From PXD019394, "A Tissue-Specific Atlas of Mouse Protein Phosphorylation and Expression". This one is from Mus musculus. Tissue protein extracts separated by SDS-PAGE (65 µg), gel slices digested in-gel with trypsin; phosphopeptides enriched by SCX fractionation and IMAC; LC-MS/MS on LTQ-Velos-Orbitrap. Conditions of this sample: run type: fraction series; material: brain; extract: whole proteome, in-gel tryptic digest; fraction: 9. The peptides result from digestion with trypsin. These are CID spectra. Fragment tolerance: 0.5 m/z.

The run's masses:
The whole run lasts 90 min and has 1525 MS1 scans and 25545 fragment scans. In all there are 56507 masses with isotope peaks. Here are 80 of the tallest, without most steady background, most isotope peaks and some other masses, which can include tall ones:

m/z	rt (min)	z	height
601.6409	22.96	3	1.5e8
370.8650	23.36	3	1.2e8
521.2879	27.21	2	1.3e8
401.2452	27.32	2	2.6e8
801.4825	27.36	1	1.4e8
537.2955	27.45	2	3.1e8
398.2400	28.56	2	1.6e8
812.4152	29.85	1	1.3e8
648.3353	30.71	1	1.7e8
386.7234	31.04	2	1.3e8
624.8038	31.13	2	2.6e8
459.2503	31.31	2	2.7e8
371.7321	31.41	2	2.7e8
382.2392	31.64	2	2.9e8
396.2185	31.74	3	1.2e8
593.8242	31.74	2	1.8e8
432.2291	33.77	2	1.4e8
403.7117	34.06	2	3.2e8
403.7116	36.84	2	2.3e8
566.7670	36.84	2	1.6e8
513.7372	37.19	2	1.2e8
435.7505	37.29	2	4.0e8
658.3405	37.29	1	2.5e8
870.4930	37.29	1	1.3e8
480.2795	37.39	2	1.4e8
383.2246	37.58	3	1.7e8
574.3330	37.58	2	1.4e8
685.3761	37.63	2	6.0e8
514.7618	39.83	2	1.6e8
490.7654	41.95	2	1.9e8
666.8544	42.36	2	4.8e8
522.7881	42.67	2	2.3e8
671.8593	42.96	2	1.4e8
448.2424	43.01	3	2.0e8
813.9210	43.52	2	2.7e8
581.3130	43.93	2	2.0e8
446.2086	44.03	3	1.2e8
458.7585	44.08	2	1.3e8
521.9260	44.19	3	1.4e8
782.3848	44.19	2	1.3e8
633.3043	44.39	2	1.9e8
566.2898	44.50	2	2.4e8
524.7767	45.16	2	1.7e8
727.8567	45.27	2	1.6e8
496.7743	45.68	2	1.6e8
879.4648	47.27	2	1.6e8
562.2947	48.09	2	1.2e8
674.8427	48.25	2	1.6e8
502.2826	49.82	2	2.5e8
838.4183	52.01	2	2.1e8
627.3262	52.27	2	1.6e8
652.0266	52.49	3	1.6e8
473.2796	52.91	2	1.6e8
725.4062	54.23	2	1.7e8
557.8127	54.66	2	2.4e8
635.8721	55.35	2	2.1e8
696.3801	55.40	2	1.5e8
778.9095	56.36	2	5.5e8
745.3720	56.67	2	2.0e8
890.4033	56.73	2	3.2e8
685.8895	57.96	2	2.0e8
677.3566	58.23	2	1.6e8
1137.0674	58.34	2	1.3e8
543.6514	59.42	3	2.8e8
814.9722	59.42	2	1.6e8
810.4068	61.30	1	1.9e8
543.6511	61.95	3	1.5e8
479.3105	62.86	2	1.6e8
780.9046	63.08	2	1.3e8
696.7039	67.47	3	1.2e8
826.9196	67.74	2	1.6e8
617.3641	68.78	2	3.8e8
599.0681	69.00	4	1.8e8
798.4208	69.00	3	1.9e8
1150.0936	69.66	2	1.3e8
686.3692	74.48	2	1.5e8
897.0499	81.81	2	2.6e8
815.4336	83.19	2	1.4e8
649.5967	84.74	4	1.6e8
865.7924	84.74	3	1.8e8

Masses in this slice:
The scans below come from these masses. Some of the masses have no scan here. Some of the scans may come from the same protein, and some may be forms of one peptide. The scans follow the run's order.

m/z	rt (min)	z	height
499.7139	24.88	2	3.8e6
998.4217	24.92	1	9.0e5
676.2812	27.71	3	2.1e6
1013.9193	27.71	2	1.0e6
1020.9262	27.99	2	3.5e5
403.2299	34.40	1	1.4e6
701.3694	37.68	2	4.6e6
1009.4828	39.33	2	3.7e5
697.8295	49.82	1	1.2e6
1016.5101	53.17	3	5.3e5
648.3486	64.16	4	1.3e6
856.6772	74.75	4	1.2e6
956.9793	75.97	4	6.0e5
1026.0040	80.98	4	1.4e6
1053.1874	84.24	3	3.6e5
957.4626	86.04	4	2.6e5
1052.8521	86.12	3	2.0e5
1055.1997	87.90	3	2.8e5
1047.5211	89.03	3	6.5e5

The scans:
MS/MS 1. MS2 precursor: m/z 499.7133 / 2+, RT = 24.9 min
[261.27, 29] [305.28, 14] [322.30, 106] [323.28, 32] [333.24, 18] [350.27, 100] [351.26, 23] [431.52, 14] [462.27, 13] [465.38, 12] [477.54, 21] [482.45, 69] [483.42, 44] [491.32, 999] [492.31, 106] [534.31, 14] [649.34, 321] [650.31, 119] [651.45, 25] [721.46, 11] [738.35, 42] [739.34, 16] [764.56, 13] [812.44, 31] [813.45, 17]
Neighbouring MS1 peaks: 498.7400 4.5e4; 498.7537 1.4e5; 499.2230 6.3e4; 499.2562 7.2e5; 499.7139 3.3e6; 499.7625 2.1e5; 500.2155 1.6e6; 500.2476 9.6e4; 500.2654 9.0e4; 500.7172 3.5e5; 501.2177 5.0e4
Proposed peptide: WYN(+0.98)GTDNK - 0.99
From: Aspartate aminotransferase, cytoplasmic (Got1, P05201)
What each peak is:
y2 261.27
a2 322.30
b2 350.27
b2 isotope 351.26
y6 649.34
y6 isotope 650.31
b6 738.35
b6 isotope 739.34
y7 812.44
y7 isotope 813.45

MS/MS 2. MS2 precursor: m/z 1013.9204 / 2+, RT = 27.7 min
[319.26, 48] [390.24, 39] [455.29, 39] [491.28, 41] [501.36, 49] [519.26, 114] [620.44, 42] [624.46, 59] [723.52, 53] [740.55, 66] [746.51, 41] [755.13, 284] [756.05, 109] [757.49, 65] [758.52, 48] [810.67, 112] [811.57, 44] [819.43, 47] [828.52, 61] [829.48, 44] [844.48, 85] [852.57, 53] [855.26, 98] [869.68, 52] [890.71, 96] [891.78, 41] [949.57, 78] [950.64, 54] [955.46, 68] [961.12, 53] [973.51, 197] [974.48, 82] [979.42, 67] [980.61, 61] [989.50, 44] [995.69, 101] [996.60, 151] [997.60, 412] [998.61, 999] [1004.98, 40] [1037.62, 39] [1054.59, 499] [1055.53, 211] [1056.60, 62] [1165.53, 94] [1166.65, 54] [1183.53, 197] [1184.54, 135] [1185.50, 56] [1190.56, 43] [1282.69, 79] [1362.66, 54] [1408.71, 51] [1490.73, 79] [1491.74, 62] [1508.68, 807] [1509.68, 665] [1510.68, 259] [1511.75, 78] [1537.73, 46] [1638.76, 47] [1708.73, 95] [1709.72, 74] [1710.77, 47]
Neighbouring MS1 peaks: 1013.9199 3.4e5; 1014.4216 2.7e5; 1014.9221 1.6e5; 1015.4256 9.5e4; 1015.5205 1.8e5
Proposed peptide: SC(+57.02)AAEPEVEPEAHEGDGDK - 0.99
From: Hepatoma-derived growth factor (Hdgf, P51859)
What each peak is:
b4 390.24
b5-H2O 501.36
b5 519.26
y6 620.44
y14++ 755.13
y7 757.49
y15-H2O++ 810.67
y15++ 819.43
y8 828.52
b8 844.48
y16++ or b16++ 855.26
y17++ 890.71
b9-H2O 955.46
b9 973.51
b9 isotope 974.48
p-H2O++ 1004.98
y10 1054.59
y10 isotope 1055.53
y11-H2O 1165.53
y11-H2O isotope 1166.65
y11 1183.53
y11 isotope 1184.54
y12 1282.69
y14-H2O 1490.73
y14 1508.68
y14 isotope 1509.68
b16 or y16 1708.73

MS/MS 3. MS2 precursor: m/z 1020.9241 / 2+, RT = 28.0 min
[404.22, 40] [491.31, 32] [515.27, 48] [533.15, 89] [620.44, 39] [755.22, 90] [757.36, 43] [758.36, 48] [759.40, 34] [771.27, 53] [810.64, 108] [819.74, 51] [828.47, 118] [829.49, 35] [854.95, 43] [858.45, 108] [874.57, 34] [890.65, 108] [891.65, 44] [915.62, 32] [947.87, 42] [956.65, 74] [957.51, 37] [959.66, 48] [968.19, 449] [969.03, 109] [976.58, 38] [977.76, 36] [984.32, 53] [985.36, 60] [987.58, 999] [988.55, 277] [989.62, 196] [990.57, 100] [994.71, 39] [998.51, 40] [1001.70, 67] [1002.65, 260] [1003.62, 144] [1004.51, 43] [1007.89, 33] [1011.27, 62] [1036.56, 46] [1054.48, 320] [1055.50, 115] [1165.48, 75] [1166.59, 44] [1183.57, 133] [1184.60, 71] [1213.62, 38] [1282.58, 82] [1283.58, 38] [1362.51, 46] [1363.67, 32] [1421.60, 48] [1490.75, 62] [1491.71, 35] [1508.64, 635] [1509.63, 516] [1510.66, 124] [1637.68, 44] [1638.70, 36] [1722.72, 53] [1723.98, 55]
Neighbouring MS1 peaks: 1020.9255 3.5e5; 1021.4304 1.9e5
Compared with scan 2, this peptide measures about 14.01 Da heavier. The peaks in common include that scan's y6, y7, y8, y10, y11, y12, y14 and y14++. Moved by the same mass: scan 2's b4 to 404.22, b5 to 533.15, b8 to 858.45, b9 to 987.58.
Proposed peptide: SC(+71.04)AAEPEVEPEAHEGDGDK - 0.75; something else - 0.25
From: Hepatoma-derived growth factor (Hdgf, P51859), if the peptide is right
What each peak is:
b4 404.22
y5 491.31
b5-H2O 515.27
b5 533.15
y6 620.44
y14++ 755.22
y7 757.36
b7 759.40
y15-H2O++ 810.64
y8 828.47
y8 isotope 829.49
y16++ 854.95
b8 858.45
y17++ or b17++ 890.65
b9 987.58
b9 isotope 988.55
y10-H2O 1036.56
y10 1054.48
y10 isotope 1055.50
y11-H2O 1165.48
y11 1183.57
y11 isotope 1184.60
b11 1213.62
y12 1282.58
y12 isotope 1283.58
b13 1421.60
y14-H2O 1490.75
y14 1508.64
y14 isotope 1509.63
y15 1637.68
y15 isotope 1638.70
b16 1722.72

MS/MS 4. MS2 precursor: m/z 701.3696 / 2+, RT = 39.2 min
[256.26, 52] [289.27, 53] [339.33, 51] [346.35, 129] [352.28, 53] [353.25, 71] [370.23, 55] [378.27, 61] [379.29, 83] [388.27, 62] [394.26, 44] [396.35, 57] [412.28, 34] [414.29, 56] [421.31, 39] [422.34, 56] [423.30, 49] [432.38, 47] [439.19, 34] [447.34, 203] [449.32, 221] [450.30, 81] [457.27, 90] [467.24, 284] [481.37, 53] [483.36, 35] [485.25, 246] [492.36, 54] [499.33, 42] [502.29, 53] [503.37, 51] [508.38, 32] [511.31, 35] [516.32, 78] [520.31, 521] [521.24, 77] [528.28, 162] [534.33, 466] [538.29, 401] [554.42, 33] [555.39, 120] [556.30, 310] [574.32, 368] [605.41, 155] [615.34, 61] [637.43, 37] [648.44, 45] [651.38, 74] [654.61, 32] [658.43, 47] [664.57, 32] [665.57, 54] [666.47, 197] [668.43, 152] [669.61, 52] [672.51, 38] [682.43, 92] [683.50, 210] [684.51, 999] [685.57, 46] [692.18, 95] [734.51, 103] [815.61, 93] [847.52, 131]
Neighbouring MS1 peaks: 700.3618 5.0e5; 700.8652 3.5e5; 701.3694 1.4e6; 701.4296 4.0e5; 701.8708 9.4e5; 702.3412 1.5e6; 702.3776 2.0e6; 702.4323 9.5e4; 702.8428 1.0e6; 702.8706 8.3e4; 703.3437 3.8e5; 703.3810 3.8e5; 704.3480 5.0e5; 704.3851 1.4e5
Proposed peptide: unassigned

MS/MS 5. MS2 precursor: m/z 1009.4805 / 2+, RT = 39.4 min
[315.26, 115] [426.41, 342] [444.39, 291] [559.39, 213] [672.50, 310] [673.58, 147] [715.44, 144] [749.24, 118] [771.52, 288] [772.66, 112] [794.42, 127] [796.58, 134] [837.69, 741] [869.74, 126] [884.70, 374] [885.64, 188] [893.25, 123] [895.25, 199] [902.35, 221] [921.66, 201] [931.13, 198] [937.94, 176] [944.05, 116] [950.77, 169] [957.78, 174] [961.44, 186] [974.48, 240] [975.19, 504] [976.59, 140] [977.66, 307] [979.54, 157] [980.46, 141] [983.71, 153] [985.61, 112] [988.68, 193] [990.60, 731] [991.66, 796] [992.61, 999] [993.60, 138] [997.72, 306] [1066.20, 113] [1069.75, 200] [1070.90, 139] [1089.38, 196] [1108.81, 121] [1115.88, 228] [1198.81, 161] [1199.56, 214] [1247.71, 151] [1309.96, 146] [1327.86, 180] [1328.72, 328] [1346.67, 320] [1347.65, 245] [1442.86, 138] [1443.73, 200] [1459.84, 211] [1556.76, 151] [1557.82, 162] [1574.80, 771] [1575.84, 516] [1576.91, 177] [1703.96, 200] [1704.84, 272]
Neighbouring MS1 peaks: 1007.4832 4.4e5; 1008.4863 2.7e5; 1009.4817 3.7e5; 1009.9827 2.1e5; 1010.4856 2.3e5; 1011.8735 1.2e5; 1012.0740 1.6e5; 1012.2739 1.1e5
Proposed peptide: GSAEGSSDEEGKLVIDEPAK - 0.99
From: Hepatoma-derived growth factor (Hdgf, P51859)
What each peak is:
y3 315.26
y4 444.39
y5 559.39
y6 672.50
y6 isotope 673.58
y7 771.52
y7 isotope 772.66
y16++ 837.69
y8 884.70
y8 isotope 885.64
y17++ 902.35
y10 1069.75
y10 isotope 1070.90
y11 1198.81
b13 1247.71
y12 1327.86
b14-H2O 1328.72
b14 1346.67
b14 isotope 1347.65
y13 1442.86
b15 1459.84
b16-H2O 1556.76
b16-NH3 1557.82
b16 1574.80
b16 isotope 1575.84
b17 1703.96

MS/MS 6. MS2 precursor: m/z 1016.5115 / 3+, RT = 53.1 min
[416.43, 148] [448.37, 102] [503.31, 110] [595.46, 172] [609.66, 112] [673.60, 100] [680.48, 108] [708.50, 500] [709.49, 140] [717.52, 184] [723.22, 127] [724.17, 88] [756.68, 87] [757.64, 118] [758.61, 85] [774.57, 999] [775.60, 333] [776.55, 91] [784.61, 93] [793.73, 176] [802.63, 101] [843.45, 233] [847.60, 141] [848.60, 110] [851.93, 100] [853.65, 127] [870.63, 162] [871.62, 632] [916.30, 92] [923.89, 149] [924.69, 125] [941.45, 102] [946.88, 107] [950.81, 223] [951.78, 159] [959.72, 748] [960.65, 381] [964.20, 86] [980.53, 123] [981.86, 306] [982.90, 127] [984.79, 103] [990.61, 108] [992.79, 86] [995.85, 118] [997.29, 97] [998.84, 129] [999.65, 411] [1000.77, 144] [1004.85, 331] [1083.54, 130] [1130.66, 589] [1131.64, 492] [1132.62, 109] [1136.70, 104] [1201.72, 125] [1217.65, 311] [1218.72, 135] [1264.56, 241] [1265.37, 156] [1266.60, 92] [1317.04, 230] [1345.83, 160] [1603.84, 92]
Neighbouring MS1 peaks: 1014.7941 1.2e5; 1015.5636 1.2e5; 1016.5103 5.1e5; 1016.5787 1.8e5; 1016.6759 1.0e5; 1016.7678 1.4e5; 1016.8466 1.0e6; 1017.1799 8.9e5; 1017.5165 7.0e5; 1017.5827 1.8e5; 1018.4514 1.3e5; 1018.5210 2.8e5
Proposed peptide: LSTPLQTNC(+71.04)TASESVVQSPSVATTASPATK - 0.30; something else - 0.70
From: Aminoacyl tRNA synthase complex-interacting multifunctional protein 1 (Aimp1, P31230), if the peptide is right
What each peak is:
y4 416.43
y5 503.31
y13++ 609.66
y14++ 673.60
y15++ 723.22
y8 776.55
b15++ 802.63
y9 847.60
b16++ 851.93
y18-H2O++ 871.62
b17++ 916.30
y20-H2O++ or b18-H2O++ 950.81
y20++ or b18++ 959.72
y12 or b10 1130.66
b22++ 1136.70
b11 1201.72
y13 1217.65
y13 isotope 1218.72
y14 1345.83
b15 1603.84

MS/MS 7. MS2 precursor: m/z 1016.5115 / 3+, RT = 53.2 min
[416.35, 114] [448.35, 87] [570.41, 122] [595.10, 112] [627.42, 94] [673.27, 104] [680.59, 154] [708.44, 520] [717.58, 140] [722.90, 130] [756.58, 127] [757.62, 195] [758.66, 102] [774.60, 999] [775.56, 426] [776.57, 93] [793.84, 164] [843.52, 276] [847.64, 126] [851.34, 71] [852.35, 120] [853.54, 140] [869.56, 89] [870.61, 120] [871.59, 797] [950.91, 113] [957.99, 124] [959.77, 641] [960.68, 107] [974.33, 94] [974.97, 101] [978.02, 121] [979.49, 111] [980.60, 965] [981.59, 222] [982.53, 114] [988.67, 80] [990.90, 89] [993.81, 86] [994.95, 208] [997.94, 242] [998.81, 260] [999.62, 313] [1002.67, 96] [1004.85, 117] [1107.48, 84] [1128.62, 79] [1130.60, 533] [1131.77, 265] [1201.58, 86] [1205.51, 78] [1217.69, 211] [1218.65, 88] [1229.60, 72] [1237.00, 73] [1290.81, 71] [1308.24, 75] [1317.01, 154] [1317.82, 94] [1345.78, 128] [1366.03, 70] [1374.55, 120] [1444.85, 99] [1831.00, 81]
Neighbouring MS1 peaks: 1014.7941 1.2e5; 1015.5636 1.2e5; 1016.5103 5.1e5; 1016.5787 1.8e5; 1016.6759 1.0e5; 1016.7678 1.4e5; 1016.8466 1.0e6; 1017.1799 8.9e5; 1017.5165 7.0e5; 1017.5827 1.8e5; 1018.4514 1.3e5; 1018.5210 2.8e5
Proposed peptide: not identified

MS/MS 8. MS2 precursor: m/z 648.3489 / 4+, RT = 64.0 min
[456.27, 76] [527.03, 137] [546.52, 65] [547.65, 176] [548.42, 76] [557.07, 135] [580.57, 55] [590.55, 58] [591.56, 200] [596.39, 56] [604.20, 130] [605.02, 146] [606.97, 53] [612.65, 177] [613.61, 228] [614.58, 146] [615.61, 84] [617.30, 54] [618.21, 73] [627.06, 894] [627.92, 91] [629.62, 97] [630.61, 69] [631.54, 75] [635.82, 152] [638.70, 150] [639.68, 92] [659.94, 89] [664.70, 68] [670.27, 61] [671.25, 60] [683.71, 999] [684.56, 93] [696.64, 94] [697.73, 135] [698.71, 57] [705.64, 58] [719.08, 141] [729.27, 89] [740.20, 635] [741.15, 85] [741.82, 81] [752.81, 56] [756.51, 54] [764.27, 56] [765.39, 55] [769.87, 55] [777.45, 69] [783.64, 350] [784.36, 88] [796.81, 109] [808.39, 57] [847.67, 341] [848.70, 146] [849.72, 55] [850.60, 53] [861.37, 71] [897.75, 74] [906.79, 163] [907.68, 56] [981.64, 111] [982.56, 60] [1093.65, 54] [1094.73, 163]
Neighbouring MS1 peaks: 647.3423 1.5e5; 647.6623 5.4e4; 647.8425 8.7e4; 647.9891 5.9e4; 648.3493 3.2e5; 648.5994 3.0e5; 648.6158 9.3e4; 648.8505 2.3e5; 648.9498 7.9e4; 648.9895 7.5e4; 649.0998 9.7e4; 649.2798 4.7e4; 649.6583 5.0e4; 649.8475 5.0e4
Proposed peptide: EIEELKQELILAEIHN(+0.98)GVEQVR - 0.70; EIEELKQELILAEIHNGVEQ(+0.98)VR - 0.15
Too few site-determining ions to place the modification firmly.
From: Aminoacyl tRNA synthase complex-interacting multifunctional protein 1 (Aimp1, P31230)
What each peak is for the leading candidate:
y9++ 527.03
b9++ 557.07
b5-H2O 596.39
b10++ 613.61
y11++ 627.06
y17+++ 659.94
y12++ 683.71
b12-H2O++ 696.64
y18+++ 697.73
b12++ 705.64
y13++ 740.20
y20+++ 783.64
y7-H2O 784.36
y14++ 796.81

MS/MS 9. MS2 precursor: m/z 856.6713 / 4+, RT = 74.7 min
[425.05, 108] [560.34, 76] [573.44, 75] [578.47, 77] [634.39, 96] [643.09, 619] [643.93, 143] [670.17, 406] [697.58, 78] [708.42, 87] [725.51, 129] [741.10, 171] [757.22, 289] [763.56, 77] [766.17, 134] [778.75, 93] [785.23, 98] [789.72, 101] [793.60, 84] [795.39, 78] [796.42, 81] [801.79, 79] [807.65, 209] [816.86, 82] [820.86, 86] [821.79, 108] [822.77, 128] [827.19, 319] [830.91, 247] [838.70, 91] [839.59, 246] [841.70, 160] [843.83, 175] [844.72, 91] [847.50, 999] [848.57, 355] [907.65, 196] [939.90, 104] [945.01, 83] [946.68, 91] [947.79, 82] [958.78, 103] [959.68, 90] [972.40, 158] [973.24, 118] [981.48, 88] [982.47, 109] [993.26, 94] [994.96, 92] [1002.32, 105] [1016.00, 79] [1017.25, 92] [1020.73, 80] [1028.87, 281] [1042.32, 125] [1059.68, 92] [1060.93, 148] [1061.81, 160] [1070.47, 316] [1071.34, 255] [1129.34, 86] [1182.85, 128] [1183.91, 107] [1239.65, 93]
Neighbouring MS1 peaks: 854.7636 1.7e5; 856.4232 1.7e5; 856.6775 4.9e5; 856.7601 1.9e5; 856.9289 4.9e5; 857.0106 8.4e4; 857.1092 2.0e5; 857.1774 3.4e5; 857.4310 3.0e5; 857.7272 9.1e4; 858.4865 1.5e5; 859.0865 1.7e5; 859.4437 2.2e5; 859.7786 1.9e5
Proposed peptide: AASAFFTYVSLN(+0.98)QEGKPMPVPQLVPETEDEK - 0.45; AASAFFTYVSLNQ(+0.98)EGKPMPVPQLVPETEDEK - 0.20; something else - 0.35
Too few site-determining ions to place the modification firmly.
From: Cytosolic acyl coenzyme A thioester hydrolase (Acot7, Q91V12), if the peptide is right
What each peak is for the leading candidate:
y11++ 643.09
y13++ 741.10
y7 847.50
y7 isotope 848.57
b18++ 972.40
y9 or y28-H2O+++ 1059.68
b20++ 1070.47
b23++ 1239.65

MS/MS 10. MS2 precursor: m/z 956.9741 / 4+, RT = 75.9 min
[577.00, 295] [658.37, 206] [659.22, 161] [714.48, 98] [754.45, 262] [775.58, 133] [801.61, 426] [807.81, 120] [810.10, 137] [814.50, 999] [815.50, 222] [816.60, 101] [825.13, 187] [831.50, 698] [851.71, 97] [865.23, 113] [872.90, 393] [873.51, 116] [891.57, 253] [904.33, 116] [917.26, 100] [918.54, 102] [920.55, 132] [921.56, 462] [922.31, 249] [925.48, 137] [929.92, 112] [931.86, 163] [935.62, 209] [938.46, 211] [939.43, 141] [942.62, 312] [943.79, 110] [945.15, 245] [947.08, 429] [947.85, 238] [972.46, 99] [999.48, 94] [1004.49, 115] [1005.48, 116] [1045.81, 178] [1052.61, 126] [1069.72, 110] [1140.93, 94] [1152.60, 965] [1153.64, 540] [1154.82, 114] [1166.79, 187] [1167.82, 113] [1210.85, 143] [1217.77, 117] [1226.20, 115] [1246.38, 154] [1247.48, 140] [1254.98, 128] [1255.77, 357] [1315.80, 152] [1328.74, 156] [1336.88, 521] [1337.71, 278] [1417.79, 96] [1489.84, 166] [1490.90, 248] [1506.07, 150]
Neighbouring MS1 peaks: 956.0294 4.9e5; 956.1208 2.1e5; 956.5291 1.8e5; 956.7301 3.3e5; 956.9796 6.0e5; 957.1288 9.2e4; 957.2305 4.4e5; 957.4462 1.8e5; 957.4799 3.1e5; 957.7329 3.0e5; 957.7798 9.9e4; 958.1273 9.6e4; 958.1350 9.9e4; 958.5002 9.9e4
Proposed peptide: QVYQIVKPLNPN(+0.98)FC(+57.02)FLQC(+57.02)TSAYPLQPEDANLR - 0.30; QVYQIVKPLN(+0.98)PNFC(+57.02)FLQC(+57.02)TSAYPLQPEDANLR - 0.30; Q(+0.98)VYQIVKPLNPNFC(+57.02)FLQC(+57.02)TSAYPLQPEDANLR - 0.15; QVYQ(+0.98)IVKPLNPNFC(+57.02)FLQC(+57.02)TSAYPLQPEDANLR - 0.05; something else - 0.20
Too few site-determining ions to place the modification firmly.
From: N-acetylneuraminate-9-phosphate synthase (Nans, Q99J77), if the peptide is right
What each peak is for the leading candidate:
y10++ 577.00
b6-NH3 714.48
y7 814.50
y7 isotope 815.50
y8-NH3 or b15++ 925.48
y8 942.62
y8 isotope 943.79
b9 1069.72
y10 1152.60
y10 isotope 1153.64
b10-NH3 1166.79
b10-NH3 isotope 1167.82
b21++ 1255.77
y11 1315.80

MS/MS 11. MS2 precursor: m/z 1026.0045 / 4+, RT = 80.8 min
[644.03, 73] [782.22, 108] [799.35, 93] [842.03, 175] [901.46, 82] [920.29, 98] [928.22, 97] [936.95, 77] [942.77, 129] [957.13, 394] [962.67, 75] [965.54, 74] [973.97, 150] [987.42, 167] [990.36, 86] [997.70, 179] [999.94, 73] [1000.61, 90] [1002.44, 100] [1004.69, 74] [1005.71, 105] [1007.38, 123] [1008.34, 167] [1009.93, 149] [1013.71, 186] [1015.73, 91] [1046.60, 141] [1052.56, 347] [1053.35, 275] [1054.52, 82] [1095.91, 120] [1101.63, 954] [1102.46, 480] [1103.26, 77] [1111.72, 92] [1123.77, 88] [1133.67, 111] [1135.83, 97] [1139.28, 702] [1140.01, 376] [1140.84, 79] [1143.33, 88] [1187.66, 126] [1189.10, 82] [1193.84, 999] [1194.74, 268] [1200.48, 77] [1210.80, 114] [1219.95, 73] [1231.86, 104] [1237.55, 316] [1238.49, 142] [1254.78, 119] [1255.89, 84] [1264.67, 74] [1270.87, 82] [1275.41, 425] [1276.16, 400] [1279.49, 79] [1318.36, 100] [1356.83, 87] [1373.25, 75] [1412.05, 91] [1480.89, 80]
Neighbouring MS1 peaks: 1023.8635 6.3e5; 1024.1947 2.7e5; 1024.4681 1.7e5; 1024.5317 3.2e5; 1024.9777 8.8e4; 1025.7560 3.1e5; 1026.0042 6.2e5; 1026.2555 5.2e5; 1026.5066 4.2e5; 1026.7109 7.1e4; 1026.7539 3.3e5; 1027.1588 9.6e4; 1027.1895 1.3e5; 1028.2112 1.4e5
Proposed peptide: NYNMYIFPVHWQFGQLDQHPIDGYLSHTELAPLR with an M+1 precursor - 0.40; something else - 0.60
From: SPARC (Sparc, P07214), if the peptide is right
What each peak is:
b6 or y7 799.35
y17++ 973.97
y27+++ 1052.56
y28+++ or b27+++ 1101.63
y29+++ 1139.28
y32+++ 1275.41
b10 1279.49
y23++ 1318.36
y12 1356.83

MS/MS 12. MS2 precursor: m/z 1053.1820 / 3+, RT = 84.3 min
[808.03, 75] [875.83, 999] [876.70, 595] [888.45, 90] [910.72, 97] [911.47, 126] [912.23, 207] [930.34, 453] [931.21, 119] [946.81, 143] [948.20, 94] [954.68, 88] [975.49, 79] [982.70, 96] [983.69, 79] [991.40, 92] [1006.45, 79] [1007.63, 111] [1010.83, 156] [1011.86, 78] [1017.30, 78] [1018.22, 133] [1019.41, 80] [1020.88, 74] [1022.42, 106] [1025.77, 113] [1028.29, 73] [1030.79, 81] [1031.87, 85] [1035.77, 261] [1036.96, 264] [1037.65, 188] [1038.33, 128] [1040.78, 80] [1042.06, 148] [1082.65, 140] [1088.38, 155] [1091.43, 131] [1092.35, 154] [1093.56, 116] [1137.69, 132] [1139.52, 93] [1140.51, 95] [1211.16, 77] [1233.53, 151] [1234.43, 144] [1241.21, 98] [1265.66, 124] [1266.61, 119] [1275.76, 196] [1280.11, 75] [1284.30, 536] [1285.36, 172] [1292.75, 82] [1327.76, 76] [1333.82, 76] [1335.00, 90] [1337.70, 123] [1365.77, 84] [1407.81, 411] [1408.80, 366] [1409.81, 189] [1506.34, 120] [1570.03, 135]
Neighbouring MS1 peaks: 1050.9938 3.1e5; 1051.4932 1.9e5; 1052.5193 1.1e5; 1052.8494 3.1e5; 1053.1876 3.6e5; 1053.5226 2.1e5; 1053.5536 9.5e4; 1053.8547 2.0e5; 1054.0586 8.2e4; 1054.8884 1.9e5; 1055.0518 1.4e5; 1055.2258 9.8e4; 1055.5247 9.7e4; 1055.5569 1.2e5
Proposed peptide: SLLVVHFWAPWAPQ(+0.98)C(+57.02)VQMNDVM(+15.99)AELAK - 0.45; SLLVVHFWAPWAPQC(+57.02)VQM(+15.99)N(+0.98)DVMAELAK - 0.10; SLLVVHFWAPWAPQ(+0.98)C(+57.02)VQM(+15.99)NDVMAELAK - 0.05; SLLVVHFWAPWAPQC(+57.02)VQ(+0.98)M(+15.99)NDVMAELAK - 0.05; something else - 0.35
Too few site-determining ions to place the modification firmly.
From: Glutaredoxin-3 (Glrx3, Q9CQM9), if the peptide is right
What each peak is for the leading candidate:
y15++ 875.83
y16++ 911.47
b8 982.70
y9 1006.45
y19++ 1088.38
y10 1137.69
y11 1265.66
y11 isotope 1266.61
b12 1407.81
b12 isotope 1408.80
b26++ 1506.34

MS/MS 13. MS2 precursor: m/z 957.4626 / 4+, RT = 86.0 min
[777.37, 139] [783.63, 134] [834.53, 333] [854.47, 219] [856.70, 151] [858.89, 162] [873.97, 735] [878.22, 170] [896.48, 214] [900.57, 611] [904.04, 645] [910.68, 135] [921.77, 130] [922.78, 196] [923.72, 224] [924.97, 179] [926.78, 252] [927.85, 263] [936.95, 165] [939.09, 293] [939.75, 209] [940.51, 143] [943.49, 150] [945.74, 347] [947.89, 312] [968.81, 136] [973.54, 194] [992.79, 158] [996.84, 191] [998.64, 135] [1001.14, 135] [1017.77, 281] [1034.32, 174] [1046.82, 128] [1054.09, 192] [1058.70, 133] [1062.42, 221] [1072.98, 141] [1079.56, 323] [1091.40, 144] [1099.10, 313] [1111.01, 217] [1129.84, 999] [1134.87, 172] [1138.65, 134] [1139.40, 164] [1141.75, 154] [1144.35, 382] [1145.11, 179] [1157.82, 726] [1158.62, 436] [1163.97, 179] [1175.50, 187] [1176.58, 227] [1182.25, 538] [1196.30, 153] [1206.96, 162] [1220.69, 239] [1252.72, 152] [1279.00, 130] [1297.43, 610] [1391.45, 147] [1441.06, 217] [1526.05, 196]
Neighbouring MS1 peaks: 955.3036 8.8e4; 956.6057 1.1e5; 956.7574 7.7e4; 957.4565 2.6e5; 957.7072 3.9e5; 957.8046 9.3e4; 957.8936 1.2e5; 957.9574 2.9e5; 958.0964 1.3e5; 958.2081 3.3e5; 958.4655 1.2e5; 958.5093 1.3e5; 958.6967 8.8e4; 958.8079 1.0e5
Proposed peptide: unassigned

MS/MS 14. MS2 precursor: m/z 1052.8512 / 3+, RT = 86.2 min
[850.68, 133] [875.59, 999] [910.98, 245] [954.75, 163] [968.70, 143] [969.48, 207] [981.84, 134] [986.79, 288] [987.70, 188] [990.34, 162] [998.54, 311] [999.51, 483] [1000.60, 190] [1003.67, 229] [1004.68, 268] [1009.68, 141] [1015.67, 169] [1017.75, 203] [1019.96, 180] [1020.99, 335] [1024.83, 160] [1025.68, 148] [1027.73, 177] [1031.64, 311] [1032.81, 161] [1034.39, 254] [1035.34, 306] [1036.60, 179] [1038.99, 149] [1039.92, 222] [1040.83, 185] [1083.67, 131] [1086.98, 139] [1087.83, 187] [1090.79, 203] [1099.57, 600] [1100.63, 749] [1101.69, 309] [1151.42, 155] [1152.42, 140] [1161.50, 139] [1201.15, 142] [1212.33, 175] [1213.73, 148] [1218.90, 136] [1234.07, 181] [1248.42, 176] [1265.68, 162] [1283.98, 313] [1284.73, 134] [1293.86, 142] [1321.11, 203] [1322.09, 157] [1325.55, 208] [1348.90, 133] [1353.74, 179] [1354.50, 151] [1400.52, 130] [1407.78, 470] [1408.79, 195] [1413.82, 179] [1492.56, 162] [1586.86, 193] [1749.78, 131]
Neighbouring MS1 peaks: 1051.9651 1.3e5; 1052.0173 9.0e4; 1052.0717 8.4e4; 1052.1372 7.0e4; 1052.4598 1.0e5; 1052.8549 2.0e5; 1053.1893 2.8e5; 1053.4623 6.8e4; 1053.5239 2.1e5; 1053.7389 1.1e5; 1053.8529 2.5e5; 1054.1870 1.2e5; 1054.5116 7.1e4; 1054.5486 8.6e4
Proposed peptide: SLLVVHFWAPWAPQC(+57.02)VQM(+15.99)NDVMAELAK - 0.85; SLLVVHFWAPWAPQC(+57.02)VQMNDVM(+15.99)AELAK - 0.05
Too few site-determining ions to place the modification firmly.
From: Glutaredoxin-3 (Glrx3, Q9CQM9)
What each peak is for the leading candidate:
y15++ 875.59
y16++ 910.98
y9 990.34
b21++ or y11-NH3 1248.42
y11 1265.68
b12 1407.78
b12 isotope 1408.79
y15 1749.78

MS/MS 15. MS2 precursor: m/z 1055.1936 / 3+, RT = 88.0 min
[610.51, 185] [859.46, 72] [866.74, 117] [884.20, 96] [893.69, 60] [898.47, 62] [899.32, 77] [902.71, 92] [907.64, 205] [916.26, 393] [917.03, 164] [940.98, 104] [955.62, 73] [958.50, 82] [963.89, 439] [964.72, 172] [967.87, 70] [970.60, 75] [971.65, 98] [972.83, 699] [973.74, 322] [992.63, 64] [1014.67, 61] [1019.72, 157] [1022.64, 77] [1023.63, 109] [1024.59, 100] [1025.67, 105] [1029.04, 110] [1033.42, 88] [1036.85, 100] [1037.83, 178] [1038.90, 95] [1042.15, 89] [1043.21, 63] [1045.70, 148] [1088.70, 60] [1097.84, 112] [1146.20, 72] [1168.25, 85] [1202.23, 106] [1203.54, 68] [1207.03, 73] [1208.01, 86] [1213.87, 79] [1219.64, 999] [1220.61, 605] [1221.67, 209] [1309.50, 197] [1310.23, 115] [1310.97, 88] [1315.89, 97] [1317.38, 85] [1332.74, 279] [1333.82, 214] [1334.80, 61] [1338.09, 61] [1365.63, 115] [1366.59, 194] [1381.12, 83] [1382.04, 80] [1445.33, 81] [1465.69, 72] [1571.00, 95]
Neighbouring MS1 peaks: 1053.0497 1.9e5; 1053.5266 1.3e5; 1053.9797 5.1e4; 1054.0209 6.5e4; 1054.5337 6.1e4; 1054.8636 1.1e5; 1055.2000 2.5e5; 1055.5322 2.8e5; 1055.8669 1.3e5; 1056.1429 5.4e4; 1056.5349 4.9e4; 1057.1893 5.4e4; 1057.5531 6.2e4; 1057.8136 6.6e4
Proposed peptide: FDGILGM(+15.99)GYPHISVN(+0.98)NVLPVFDNLMQQK - 0.40; FDGILGM(+15.99)GYPHISVNN(+0.98)VLPVFDNLMQQK - 0.25; FDGILGM(+15.99)GYPHISVNNVLPVFDN(+0.98)LMQQK - 0.10; something else - 0.25
Too few site-determining ions to place the modification firmly.
From: Cathepsin D (Ctsd, P18242), if the peptide is right
What each peak is for the leading candidate:
y10++ 610.51
y7-NH3 859.46
b17-H2O++ 907.64
b17++ 916.26
y26+++ 967.87
b9 970.60
y17-H2O++ 971.65
b18++ 972.83
y8 1023.63
y19-H2O++ 1088.70
y19++ 1097.84
b22++ 1202.23
y21++ 1208.01
y10 1219.64
y10 isotope 1220.61
y23++ 1309.50
b24++ 1315.89
y11 1332.74
y11 isotope 1333.82
y24++ 1366.59
b25++ 1381.12
b26++ 1445.33

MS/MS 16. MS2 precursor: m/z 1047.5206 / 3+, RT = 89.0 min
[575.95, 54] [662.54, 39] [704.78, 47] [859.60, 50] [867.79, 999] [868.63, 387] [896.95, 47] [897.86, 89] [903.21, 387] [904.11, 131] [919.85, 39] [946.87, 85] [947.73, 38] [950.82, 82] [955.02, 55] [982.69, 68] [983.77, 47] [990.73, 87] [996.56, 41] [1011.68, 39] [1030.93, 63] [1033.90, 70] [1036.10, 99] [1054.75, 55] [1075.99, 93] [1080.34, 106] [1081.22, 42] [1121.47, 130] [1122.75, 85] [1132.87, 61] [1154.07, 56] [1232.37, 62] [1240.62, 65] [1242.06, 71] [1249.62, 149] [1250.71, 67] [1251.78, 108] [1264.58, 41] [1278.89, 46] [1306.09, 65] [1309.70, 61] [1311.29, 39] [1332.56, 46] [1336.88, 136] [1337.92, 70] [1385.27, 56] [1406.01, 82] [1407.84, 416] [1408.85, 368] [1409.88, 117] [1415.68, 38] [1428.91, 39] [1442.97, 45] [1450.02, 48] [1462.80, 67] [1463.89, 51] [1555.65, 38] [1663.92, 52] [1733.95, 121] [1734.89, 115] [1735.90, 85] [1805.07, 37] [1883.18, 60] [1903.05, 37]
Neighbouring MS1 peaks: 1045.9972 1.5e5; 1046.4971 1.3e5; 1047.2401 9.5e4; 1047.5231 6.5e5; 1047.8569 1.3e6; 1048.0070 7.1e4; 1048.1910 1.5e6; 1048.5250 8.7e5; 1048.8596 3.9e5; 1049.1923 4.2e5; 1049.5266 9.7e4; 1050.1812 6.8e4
Relative to scan 14, this peptide measures about 15.99 Da lighter. Recurring here: that scan's b12 and y9. Shifted by that mass, divided by the ion's charge: scan 14's y11 to 1249.62, y15 to 1733.95, y15++ to 867.79, y16++ to 903.21.
Proposed peptide: SLLVVHFWAPWAPQC(+57.02)VQMNDVMAELAK - 0.90
From: Glutaredoxin-3 (Glrx3, Q9CQM9)
What each peak is:
b10++ 575.95
y6 662.54
y15++ 867.79
b15++ 896.95
y16++ 903.21
b16++ 946.87
b8 982.69
b8 isotope 983.77
y9 990.73
b18++ 1075.99
y19++ 1080.34
y10 1121.47
a10 1122.75
y11 1249.62
y11 isotope 1250.71
b11 1336.88
b11 isotope 1337.92
b24++ 1406.01
b12 1407.84
b12 isotope 1408.85
y15 1733.95
y15 isotope 1734.89
y16 1805.07

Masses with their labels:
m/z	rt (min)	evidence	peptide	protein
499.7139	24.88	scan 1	WYN(+0.98)GTDNK	Got1
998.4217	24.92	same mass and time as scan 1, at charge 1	WYN(+0.98)GTDNK	Got1
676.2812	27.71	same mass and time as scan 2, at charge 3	SC(+57.02)AAEPEVEPEAHEGDGDK	Hdgf
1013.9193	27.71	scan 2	SC(+57.02)AAEPEVEPEAHEGDGDK	Hdgf
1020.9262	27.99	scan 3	SC(+71.04)AAEPEVEPEAHEGDGDK (uncertain)	Hdgf, if the peptide is right
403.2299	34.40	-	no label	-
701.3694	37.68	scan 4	no label	-
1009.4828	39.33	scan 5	GSAEGSSDEEGKLVIDEPAK	Hdgf
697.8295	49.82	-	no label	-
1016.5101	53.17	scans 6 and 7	LSTPLQTNC(+71.04)TASESVVQSPSVATTASPATK (only a guess)	Aimp1, if the peptide is right
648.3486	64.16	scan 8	EIEELKQELILAEIHN(+0.98)GVEQVR (site uncertain)	Aimp1
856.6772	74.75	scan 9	AASAFFTYVSLN(+0.98)QEGKPMPVPQLVPETEDEK (only a guess)	Acot7, if the peptide is right
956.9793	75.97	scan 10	QVYQIVKPLNPN(+0.98)FC(+57.02)FLQC(+57.02)TSAYPLQPEDANLR (only a guess)	Nans, if the peptide is right
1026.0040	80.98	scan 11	NYNMYIFPVHWQFGQLDQHPIDGYLSHTELAPLR with an M+1 precursor (only a guess)	Sparc, if the peptide is right
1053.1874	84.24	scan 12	SLLVVHFWAPWAPQ(+0.98)C(+57.02)VQMNDVM(+15.99)AELAK (only a guess)	Glrx3, if the peptide is right
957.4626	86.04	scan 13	no label	-
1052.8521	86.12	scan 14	SLLVVHFWAPWAPQC(+57.02)VQM(+15.99)NDVMAELAK (site uncertain)	Glrx3
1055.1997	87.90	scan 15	FDGILGM(+15.99)GYPHISVN(+0.98)NVLPVFDNLMQQK (only a guess)	Ctsd, if the peptide is right
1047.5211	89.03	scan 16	SLLVVHFWAPWAPQC(+57.02)VQMNDVMAELAK	Glrx3

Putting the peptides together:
- Scans 2 and 5: 2 peptides of Hepatoma-derived growth factor (Hdgf, P51859). These scans cover residues 107-125 and 127-146 of its 237 residues. Scan 3 may belong here too.